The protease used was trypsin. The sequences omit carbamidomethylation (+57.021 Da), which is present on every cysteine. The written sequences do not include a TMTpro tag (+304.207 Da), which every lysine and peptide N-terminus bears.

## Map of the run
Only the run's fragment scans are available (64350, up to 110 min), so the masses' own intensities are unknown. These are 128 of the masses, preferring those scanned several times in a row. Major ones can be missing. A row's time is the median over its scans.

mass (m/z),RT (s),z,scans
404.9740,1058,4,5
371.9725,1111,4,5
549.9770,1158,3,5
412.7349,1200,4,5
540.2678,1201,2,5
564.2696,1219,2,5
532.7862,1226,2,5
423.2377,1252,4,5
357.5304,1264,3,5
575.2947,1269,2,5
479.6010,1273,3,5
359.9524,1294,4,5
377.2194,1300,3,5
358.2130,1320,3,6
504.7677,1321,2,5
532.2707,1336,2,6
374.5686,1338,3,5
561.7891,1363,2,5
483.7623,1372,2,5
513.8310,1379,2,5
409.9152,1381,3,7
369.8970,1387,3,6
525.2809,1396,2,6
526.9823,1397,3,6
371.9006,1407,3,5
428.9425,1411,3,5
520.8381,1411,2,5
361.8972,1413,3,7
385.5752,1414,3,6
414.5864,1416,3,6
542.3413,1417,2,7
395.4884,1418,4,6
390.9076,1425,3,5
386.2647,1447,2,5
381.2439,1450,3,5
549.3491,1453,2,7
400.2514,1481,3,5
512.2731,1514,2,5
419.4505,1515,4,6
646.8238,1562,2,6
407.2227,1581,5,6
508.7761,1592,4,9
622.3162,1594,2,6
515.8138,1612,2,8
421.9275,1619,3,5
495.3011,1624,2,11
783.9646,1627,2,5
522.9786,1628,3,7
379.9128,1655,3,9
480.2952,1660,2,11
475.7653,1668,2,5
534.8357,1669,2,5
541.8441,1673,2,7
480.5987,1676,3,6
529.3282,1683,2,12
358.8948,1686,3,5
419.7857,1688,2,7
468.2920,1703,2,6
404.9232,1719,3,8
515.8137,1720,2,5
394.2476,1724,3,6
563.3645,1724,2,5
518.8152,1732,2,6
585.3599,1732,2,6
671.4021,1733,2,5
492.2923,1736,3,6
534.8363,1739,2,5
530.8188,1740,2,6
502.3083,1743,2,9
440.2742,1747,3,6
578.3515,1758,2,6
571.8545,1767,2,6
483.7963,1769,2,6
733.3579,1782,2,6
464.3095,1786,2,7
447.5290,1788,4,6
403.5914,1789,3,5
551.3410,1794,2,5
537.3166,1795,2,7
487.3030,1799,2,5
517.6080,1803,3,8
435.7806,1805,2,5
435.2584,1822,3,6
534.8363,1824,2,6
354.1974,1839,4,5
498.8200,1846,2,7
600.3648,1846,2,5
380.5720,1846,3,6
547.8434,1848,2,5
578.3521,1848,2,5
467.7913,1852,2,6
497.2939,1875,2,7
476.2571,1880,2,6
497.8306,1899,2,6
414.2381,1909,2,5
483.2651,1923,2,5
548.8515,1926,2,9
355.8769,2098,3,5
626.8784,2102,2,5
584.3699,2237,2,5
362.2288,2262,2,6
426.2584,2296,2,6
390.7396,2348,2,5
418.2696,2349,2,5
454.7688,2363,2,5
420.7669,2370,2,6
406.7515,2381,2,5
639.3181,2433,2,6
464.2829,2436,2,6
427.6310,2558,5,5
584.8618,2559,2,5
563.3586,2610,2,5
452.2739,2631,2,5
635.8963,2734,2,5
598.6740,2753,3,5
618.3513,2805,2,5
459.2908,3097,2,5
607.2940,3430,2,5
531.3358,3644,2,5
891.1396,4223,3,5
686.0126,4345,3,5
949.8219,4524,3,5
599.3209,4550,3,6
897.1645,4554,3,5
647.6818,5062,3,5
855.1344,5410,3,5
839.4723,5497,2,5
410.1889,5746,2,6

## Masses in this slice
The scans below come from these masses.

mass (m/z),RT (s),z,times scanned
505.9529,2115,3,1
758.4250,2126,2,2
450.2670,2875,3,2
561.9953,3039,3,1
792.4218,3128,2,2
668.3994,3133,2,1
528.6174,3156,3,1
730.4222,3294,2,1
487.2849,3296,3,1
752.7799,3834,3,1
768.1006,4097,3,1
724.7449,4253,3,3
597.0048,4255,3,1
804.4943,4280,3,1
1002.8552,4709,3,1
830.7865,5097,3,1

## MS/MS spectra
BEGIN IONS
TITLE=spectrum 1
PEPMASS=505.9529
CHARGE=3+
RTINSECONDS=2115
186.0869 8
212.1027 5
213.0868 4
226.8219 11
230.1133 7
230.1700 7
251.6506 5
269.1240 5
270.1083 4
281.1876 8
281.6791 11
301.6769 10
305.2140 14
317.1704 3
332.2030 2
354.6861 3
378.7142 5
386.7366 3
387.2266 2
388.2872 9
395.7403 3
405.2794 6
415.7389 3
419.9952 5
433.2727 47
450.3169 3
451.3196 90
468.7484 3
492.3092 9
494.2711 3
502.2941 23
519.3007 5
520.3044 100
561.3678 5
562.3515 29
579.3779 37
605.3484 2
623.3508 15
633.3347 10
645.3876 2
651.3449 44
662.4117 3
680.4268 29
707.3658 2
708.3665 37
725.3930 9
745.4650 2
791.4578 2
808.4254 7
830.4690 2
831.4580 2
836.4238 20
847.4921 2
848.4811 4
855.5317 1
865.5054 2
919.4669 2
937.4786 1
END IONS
Leading candidate: QSMGQTQK
Assignment confidence: 99%
Other candidates: -
Peak assignments:
- b2, 520.3044
- y1, 451.3196
- b1, 433.2727
- b3, 651.3449
- y2, 579.3779
- b4, 708.3665
- y2-NH3, 562.3515
- y3, 680.4268
- b2-H2O, 502.2941
- b5, 836.4238
- a3, 623.3508
- cleaved tag, 305.2140
- y2-NH3++, 281.6791
- b3-H2O, 633.3347
- a2, 492.3092
- int GQ, 186.0869
- a5, 808.4254
- int QT, 230.1133
- a1, 405.2794
- int QT-H2O, 212.1027
- y2-H2O, 561.3678
- y5-NH3, 848.4811
- y4-H2O++, 395.7403
- y3-H2O, 662.4117
- y3-NH3++, 332.2030
- y4-NH3, 791.4578
- y5, 865.5054
- b6-H2O, 919.4669
- y5-H2O, 847.4921
- b6, 937.4786

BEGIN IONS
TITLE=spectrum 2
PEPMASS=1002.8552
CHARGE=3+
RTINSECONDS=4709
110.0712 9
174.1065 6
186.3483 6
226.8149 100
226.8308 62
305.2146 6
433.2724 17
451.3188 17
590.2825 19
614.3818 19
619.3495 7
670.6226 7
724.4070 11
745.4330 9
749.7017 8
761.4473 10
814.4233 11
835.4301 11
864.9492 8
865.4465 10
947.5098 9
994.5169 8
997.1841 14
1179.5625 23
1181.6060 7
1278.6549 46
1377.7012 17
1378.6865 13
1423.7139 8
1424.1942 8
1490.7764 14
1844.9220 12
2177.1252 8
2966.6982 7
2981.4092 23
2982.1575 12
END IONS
Leading candidate: QWSETGEGVVIHTPAYDAFYK
Assignment confidence: 99%
Other candidates: -
Peak assignments:
- y8, 1278.6549
- b8, 1179.5625
- y2, 614.3818
- y1, 451.3188
- b10, 1377.7012
- b1, 433.2724
- b11, 1490.7764
- precursor-NH3+++, 997.1841
- b12++, 814.4233
- b4, 835.4301
- y3, 761.4473
- b13++ iso1, 865.4465
- y5, 947.5098
- imm. H, 110.0712
- b13++, 864.9492
- y7, 1181.6060
- b2, 619.3495
- cleaved tag, 305.2146

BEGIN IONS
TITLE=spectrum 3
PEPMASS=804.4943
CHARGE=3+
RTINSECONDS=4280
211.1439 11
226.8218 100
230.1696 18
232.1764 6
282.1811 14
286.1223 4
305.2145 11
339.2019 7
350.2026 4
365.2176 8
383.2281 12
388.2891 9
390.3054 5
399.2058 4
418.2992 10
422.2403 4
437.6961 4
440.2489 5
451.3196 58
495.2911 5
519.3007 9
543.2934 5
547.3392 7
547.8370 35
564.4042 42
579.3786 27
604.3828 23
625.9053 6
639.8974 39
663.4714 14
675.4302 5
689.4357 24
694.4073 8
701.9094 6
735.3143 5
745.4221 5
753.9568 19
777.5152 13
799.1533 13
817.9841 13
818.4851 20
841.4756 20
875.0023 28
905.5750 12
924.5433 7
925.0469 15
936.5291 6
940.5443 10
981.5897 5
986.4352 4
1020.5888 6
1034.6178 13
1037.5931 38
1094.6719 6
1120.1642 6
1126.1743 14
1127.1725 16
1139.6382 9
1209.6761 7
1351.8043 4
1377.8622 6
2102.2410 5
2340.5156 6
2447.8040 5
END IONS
Leading candidate: LEKDLAVEQNVIK
Assignment confidence: 99%
Other candidates: -
Peak assignments:
- y1, 451.3196
- y2, 564.4042
- b6++, 639.8974
- b4++, 547.8370
- b10++, 875.0023
- b7++, 689.4357
- b5++, 604.3828
- b9++ iso1, 818.4851
- b8++, 753.9568
- y3, 663.4714
- y4, 777.5152
- b9++, 817.9841
- y6, 1034.6178
- y5, 905.5750
- cleaved tag, 305.2145
- b1, 418.2992
- b2, 547.3392
- b11++, 924.5433
- b7, 1377.8622
- b4, 1094.6719
- a1, 390.3054

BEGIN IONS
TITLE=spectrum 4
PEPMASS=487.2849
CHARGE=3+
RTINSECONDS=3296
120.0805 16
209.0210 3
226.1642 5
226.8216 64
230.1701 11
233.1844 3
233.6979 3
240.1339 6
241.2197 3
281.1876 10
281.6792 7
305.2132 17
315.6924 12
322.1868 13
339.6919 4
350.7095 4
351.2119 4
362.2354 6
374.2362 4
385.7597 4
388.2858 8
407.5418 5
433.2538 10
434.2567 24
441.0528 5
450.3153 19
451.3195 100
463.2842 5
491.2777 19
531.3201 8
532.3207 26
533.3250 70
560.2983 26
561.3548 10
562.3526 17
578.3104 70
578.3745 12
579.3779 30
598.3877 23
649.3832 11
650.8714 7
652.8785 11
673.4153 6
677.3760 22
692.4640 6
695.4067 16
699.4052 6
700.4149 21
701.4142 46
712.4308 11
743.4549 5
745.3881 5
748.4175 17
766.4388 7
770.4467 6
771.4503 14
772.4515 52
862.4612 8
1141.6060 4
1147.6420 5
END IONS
Leading candidate: GESVANFK
Assignment confidence: 99%
Other candidates: -
Peak assignments:
- y1, 451.3195
- b3, 578.3104
- b3-H2O, 560.2983
- y2, 598.3877
- b4, 677.3760
- b2, 491.2777
- cleaved tag, 305.2132
- b5, 748.4175
- imm. F, 120.0805
- y3-NH3, 695.4067
- y3, 712.4308
- a4, 649.3832
- y5-NH3++, 433.2538
- b6, 862.4612
- y4-NH3, 766.4388
- b1, 362.2354
- y1++, 226.1642
- a2, 463.2842

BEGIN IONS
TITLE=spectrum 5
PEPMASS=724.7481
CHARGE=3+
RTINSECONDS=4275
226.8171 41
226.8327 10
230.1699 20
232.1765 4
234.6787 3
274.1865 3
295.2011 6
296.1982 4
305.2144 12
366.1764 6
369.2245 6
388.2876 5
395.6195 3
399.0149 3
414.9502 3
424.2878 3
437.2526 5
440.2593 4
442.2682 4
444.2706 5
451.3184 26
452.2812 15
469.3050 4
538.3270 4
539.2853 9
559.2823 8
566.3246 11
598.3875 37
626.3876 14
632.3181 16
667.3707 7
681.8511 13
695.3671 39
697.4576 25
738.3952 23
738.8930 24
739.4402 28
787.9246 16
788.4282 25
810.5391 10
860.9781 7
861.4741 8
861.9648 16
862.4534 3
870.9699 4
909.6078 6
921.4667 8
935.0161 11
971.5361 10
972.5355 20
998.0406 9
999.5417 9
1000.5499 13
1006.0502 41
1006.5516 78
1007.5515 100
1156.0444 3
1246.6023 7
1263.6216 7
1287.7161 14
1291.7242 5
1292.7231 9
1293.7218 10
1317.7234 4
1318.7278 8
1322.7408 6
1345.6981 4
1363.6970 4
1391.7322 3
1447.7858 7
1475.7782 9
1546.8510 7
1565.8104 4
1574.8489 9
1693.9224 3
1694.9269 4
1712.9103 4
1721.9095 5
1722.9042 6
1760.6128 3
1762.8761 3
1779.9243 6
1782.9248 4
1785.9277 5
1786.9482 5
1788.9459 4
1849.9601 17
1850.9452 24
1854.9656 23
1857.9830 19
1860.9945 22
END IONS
Leading candidate: FNEPERGEVIVFK
Assignment confidence: 99%
Other candidates: -
Peak assignments:
- b3, 695.3671
- y2, 598.3875
- y10++, 739.4402
- y1, 451.3184
- y3, 697.4576
- b11++ iso1, 788.4282
- b10++ iso1, 738.8930
- b10++, 738.3952
- b11++, 787.9246
- b8++, 632.3181
- b1, 452.2812
- y8++, 626.3876
- b9++, 681.8511
- cleaved tag, 305.2144
- b2, 566.3246
- y4, 810.5391
- b6++, 539.2853
- b11, 1574.8489
- b10, 1475.7782
- b5, 921.4667
- y12++ iso1, 861.4741
- b7-NH3++, 559.2823
- a11, 1546.8510
- a3, 667.3707
- a10, 1447.7858
- b8, 1263.6216
- y12++, 860.9781
- b8-NH3, 1246.6023
- y5, 909.6078
- b12 iso1, 1722.9042
- b12, 1721.9095
- a2, 538.3270
- a12 iso1, 1694.9269
- a1, 424.2878
- a12, 1693.9224

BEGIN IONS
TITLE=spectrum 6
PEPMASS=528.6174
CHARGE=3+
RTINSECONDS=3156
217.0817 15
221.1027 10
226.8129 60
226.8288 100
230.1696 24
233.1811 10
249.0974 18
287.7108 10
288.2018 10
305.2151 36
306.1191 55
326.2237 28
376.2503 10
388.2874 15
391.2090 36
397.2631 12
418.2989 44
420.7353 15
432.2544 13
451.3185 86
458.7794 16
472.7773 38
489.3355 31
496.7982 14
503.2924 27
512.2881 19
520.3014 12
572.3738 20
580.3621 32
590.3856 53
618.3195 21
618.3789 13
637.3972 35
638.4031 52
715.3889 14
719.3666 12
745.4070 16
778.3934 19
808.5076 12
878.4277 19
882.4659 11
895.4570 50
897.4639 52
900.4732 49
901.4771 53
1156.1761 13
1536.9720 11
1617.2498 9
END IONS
Leading candidate: IATMGSTDAASVR
Assignment confidence: 99%
Other candidates: -
Peak assignments:
- b3, 590.3856
- b1, 418.2989
- cleaved tag, 305.2151
- b2, 489.3355
- y5, 503.2924
- y6, 618.3195
- b3-H2O, 572.3738
- y4, 432.2544
- y7, 719.3666

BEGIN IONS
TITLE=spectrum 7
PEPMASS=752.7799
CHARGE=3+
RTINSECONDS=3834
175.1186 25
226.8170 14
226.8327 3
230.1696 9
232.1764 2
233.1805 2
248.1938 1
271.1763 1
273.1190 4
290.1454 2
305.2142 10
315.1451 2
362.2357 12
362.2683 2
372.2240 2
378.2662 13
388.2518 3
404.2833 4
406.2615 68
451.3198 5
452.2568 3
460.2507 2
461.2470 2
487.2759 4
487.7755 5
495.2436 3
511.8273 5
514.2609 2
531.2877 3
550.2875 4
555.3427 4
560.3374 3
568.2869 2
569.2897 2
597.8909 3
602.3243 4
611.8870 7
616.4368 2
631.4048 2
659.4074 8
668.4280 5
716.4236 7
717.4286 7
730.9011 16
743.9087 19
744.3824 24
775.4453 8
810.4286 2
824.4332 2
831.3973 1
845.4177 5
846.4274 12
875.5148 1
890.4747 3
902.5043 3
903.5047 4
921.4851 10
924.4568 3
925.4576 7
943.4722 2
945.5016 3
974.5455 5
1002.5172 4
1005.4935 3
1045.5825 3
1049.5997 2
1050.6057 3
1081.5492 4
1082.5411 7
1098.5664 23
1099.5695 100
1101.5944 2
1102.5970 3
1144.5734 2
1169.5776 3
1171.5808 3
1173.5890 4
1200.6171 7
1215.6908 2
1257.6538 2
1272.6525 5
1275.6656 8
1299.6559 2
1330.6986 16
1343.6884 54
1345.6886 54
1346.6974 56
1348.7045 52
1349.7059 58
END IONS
Leading candidate: VKADSLLPDEEK
Assignment confidence: 90%
Other candidates: -
Peak assignments:
- y9, 1349.7059
- cleaved tag, 305.2142
- y5, 921.4851
- b6++, 611.8870
- y1, 451.3198
- b7++, 668.4280
- b4++, 511.8273
- b1, 404.2833
- b5++, 555.3427
- b11++, 903.5047
- y5++, 461.2470
- y4, 824.4332

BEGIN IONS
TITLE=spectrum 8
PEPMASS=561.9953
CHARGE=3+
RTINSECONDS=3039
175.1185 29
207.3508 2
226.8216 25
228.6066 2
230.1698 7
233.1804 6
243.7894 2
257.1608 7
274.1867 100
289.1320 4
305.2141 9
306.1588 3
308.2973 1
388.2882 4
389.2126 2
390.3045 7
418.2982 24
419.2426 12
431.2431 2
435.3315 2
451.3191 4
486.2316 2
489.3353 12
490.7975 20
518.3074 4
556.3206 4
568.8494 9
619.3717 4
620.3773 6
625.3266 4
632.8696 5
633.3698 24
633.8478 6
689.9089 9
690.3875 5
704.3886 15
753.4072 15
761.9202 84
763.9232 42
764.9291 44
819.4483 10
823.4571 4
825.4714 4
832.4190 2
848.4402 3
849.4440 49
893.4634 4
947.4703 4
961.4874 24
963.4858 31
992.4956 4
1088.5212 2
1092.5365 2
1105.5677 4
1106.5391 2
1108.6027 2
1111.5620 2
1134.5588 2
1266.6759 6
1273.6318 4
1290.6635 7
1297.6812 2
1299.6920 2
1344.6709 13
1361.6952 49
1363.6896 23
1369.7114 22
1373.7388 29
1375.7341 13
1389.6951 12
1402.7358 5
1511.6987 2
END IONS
Leading candidate: INGDKEIMR
Assignment confidence: 99%
Other candidates: -
Peak assignments:
- y1, 175.1185
- b6++, 633.3698
- b1, 418.2982
- y5++, 490.7975
- b4, 704.3886
- y3, 419.2426
- cleaved tag, 305.2141
- b5++, 568.8494
- b7++, 689.9089
- a1, 390.3045
- y8, 1266.6759
- y8++, 633.8478
- y2-NH3, 289.1320
- y8-NH3++, 625.3266
- precursor-NH3+++, 556.3206
- y2, 306.1588

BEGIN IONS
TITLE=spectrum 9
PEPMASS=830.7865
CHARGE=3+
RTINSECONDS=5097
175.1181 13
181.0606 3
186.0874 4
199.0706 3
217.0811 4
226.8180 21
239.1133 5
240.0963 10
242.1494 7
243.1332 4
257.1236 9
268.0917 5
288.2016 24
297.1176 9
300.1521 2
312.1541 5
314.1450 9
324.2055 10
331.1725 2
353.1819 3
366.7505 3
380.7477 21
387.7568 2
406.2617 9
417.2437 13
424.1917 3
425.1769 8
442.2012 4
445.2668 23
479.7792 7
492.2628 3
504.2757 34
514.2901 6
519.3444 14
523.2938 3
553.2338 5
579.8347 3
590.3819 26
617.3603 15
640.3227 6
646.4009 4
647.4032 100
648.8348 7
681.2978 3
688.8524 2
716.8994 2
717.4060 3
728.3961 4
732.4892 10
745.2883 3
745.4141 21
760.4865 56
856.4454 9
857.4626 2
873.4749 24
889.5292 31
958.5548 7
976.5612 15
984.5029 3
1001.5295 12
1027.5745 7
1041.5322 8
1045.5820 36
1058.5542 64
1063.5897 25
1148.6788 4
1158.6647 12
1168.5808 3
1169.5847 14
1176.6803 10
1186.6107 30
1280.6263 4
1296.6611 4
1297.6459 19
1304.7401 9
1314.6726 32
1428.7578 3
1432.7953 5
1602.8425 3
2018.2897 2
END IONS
Leading candidate: TLAGLESSIQQGQQQLSELR
Assignment confidence: 65%
Other candidates: TIAGLESSIQQGQQQLSELR, 35%
The I/L forms fit the peaks equally well.
Peak assignments (top candidate):
- b4, 647.4032
- y9, 1058.5542
- b5, 760.4865
- b8-H2O, 1045.5820
- y4, 504.2757
- y11, 1314.6726
- b6, 889.5292
- y10, 1186.6107
- b3, 590.3819
- b8, 1063.5897
- y7, 873.4749
- y2, 288.2016
- y6, 745.4141
- y11-NH3, 1297.6459
- y5, 617.3603
- b7, 976.5612
- b2, 519.3444
- y10-NH3, 1169.5847
- y1, 175.1181
- y3, 417.2437
- b9-H2O, 1158.6647
- y8, 1001.5295
- b9, 1176.6803
- a5, 732.4892
- b1, 406.2617
- b10, 1304.7401
- y7-NH3, 856.4454
- int QQ, 257.1236
- int QQG, 314.1450
- y9-NH3, 1041.5322
- b7-H2O, 958.5548
- int IQ, 242.1494
- y11-H2O++, 648.8348
- b11, 1432.7953
- int QQGQ, 442.2012
- int LE, 243.1332
- y6-NH3, 728.3961
- int ES, 217.0811
- int QG, 186.0874
- y11-H2O, 1296.6611
- a9, 1148.6788
- y8-NH3, 984.5029
- int ES-H2O, 199.0706
- y8-H2O++, 492.2628
- int GLE, 300.1521

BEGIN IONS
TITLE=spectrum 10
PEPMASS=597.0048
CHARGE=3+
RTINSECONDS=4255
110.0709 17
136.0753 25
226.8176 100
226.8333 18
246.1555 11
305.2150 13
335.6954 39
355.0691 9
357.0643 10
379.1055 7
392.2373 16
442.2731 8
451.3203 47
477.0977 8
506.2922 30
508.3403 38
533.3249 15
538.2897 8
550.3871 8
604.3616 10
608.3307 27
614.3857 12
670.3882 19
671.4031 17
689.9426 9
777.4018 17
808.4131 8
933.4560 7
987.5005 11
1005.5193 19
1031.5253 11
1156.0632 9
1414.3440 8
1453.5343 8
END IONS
Leading candidate: unknown

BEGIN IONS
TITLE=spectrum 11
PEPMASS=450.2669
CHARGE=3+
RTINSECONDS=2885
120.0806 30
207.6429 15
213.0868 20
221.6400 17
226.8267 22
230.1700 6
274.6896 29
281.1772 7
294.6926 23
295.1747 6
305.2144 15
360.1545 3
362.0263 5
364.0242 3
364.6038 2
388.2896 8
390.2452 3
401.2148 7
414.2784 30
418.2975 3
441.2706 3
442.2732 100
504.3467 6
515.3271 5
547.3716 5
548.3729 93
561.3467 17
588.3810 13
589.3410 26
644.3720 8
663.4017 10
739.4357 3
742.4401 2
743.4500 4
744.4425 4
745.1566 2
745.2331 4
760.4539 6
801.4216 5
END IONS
Leading candidate: no confident match

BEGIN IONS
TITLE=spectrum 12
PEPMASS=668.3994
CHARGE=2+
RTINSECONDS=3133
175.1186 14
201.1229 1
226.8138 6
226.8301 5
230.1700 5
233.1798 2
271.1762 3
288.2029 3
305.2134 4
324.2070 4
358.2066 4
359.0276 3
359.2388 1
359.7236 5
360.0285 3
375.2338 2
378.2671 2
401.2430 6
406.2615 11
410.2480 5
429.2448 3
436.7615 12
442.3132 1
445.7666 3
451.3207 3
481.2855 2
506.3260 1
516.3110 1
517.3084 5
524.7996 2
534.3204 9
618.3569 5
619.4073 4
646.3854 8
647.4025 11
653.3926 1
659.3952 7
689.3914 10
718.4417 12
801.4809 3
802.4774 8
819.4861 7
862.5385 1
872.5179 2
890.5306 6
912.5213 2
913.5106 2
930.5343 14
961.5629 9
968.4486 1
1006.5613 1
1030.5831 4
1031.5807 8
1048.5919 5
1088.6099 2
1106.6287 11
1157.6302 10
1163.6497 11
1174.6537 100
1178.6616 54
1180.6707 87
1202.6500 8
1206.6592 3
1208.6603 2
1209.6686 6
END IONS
Leading candidate: TQLATAASLR
Assignment confidence: 99%
Other candidates: -
Peak assignments:
- y9, 930.5343
- y1, 175.1186
- b4, 718.4417
- b3, 647.4025
- b1, 406.2615
- y7, 689.3914
- b2, 534.3204
- b7, 961.5629
- y8, 802.4774
- b5, 819.4861
- precursor-H2O++, 659.3952
- b6, 890.5306
- y5, 517.3084
- y6, 618.3569
- b8, 1048.5919
- b8-H2O, 1030.5831
- cleaved tag, 305.2134
- y3-NH3, 358.2066
- a3, 619.4073
- b5-H2O, 801.4809
- y2-NH3, 271.1762
- y2, 288.2029
- y4-NH3, 429.2448
- b6-H2O, 872.5179
- y3, 375.2338
- y9-NH3, 913.5106
- a1, 378.2671
- y9-H2O, 912.5213
- a2, 506.3260
- b2-H2O, 516.3110

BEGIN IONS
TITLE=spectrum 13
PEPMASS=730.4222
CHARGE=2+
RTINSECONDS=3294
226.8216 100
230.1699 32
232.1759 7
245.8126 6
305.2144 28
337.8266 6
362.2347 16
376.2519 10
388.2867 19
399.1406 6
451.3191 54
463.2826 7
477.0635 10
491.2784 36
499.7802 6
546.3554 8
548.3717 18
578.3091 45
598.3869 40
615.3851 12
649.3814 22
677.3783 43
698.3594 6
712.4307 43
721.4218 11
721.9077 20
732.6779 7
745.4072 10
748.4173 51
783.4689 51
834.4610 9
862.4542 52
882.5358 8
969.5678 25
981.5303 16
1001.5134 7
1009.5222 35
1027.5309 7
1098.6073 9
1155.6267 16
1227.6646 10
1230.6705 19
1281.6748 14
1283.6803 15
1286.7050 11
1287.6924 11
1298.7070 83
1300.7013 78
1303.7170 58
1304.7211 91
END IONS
The same neutral mass as scan 4, in a different charge state and at about the same time. Recurring here: that scan's b2, b3, b4, b5, b6, y1, y2 and y3.
Leading candidate: GESVANFK
Assignment confidence: 99%
Other candidates: -
Peak assignments:
- y1, 451.3191
- b6, 862.4542
- y4, 783.4689
- b5, 748.4173
- b3, 578.3091
- b4, 677.3783
- y3, 712.4307
- y2, 598.3869
- b2, 491.2784
- b7, 1009.5222
- cleaved tag, 305.2144
- y6, 969.5678
- a4, 649.3814
- precursor-NH3++, 721.9077
- b1, 362.2347
- a7, 981.5303
- precursor-H2O++, 721.4218
- y7, 1098.6073
- a6, 834.4610
- y5, 882.5358
- a2, 463.2826

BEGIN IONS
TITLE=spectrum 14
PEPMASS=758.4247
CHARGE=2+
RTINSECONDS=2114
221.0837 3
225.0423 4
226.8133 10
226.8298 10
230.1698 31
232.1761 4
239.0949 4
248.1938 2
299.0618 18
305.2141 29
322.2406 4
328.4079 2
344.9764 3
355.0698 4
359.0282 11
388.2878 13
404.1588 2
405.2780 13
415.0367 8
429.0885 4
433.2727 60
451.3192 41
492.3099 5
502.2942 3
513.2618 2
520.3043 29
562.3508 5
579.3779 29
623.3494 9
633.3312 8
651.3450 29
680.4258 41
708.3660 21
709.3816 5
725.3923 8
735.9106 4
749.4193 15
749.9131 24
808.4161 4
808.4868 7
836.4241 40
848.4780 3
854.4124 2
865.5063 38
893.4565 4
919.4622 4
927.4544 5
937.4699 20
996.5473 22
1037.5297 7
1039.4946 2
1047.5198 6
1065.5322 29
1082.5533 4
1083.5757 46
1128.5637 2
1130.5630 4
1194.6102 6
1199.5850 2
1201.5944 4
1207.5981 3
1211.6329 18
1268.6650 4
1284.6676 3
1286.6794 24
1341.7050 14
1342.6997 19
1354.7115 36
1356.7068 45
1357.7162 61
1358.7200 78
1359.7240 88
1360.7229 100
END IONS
Same neutral mass as scan 1, in a different charge state and at about the same time. Shared peaks include scan 1's b3, b4, b5, b6, y1, y2, y3 and y5.
Leading candidate: QSMGQTQK
Assignment confidence: 99%
Other candidates: -
Peak assignments:
- b1, 433.2727
- y7, 1083.5757
- y1, 451.3192
- y3, 680.4258
- b5, 836.4241
- y5, 865.5063
- b2, 520.3043
- b3, 651.3450
- cleaved tag, 305.2141
- y2, 579.3779
- b7, 1065.5322
- precursor-NH3++, 749.9131
- y6, 996.5473
- b4, 708.3660
- b6, 937.4699
- precursor-H2O++, 749.4193
- a1, 405.2780
- a3, 623.3494
- b3-H2O, 633.3312
- y4, 808.4868
- a7, 1037.5297
- b7-H2O, 1047.5198
- y2-NH3, 562.3508
- a2, 492.3099
- b6-H2O, 919.4622
- y5-NH3, 848.4780
- b2-H2O, 502.2942
- int SMGQ, 404.1588

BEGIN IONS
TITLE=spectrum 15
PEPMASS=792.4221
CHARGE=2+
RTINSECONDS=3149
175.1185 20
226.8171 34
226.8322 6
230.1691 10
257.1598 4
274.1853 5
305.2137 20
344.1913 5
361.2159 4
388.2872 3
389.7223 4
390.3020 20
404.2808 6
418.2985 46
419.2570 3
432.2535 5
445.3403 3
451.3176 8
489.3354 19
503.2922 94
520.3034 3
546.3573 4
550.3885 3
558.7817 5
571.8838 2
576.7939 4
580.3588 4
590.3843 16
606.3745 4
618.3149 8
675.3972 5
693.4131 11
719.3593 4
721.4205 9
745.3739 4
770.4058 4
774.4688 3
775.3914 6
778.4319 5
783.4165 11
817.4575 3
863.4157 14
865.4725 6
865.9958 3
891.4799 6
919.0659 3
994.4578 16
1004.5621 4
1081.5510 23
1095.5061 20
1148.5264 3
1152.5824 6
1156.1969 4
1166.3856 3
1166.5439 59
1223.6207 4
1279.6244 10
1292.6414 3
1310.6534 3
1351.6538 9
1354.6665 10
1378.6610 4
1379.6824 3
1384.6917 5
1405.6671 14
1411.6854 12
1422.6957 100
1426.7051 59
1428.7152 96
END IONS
Same neutral mass as scan 6, at another charge and at about the same time. Shared peaks include scan 6's b1, b2, b3, y4, y5, y6 and y7.
Leading candidate: IATMGSTDAASVR
Assignment confidence: 99%
Other candidates: -
Peak assignments:
- y5, 503.2922
- y12, 1166.5439
- b1, 418.2985
- b8, 1081.5510
- y1, 175.1185
- a1, 390.3020
- cleaved tag, 305.2137
- y11, 1095.5061
- b2, 489.3354
- b3, 590.3843
- y10, 994.4578
- y9, 863.4157
- precursor-H2O++, 783.4165
- b4, 721.4205
- y6, 618.3149
- b9, 1152.5824
- b6, 865.4725
- y3-NH3, 344.1913
- b5, 778.4319
- y4, 432.2535
- y2, 274.1853
- b10, 1223.6207
- y3, 361.2159
- y7, 719.3593
- y2-NH3, 257.1598
- b11, 1310.6534
- y12-H2O, 1148.5264
- b11-H2O, 1292.6414

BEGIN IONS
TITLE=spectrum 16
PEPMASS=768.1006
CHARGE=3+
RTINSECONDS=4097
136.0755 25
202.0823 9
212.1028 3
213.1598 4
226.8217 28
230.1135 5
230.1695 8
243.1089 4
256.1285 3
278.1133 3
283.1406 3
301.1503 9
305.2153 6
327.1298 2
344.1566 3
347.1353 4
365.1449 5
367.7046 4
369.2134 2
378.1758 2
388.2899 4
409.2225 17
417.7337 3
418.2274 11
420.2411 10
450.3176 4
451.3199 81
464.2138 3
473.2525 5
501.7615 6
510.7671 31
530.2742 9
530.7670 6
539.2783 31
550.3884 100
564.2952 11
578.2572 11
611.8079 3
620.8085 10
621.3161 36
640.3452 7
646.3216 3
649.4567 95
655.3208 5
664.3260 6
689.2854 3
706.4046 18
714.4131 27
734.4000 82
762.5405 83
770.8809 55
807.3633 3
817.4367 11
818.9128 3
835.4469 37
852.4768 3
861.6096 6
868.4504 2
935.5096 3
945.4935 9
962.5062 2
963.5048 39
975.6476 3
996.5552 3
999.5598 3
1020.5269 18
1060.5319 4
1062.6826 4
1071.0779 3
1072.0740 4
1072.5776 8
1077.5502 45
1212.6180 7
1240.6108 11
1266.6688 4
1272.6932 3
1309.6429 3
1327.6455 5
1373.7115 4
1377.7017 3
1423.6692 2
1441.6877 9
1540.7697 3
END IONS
Leading candidate: DGSGITQGGYSNVIVVK
Assignment confidence: 99%
Other candidates: -
Peak assignments:
- y2, 550.3884
- y3, 649.4567
- y4, 762.5405
- b5, 734.4000
- y1, 451.3199
- b9, 1077.5502
- b7, 963.5048
- b6, 835.4469
- b4, 621.3161
- imm. Y, 136.0755
- b8, 1020.5269
- a5, 706.4046
- b10, 1240.6108
- b6-H2O, 817.4367
- b3, 564.2952
- b1, 420.2411
- int SNV, 301.1503
- b7-H2O, 945.4935
- int SN, 202.0823
- b12, 1441.6877
- a10, 1212.6180
- cleaved tag, 305.2153
- y5, 861.6096
- int TQ, 230.1135
- int YSN, 365.1449
- b11, 1327.6455
- int VI, 213.1598
- int QGG, 243.1089
- y7, 1062.6826
- int YSN-H2O, 347.1353
- b9-NH3, 1060.5319
- int YSNV, 464.2138
- int GGY, 278.1133
- y6, 975.6476
- b11-H2O, 1309.6429
- int TQGG, 344.1566
- a7, 935.5096
- int TQ-H2O, 212.1028
- int SNV-H2O, 283.1406
- b12-H2O, 1423.6692

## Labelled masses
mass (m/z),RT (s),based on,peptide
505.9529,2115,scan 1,QSMGQTQK
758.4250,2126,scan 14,QSMGQTQK
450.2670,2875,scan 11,no label
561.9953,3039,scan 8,INGDKEIMR
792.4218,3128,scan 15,IATMGSTDAASVR
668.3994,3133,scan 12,TQLATAASLR
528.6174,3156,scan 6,IATMGSTDAASVR
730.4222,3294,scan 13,GESVANFK
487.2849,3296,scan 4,GESVANFK
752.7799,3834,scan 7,VKADSLLPDEEK
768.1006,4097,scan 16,DGSGITQGGYSNVIVVK
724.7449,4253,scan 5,FNEPERGEVIVFK
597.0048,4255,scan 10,no label
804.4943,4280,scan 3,LEKDLAVEQNVIK
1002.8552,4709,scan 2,QWSETGEGVVIHTPAYDAFYK
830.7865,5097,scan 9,TLAGLESSIQQGQQQLSELR (I or L uncertain)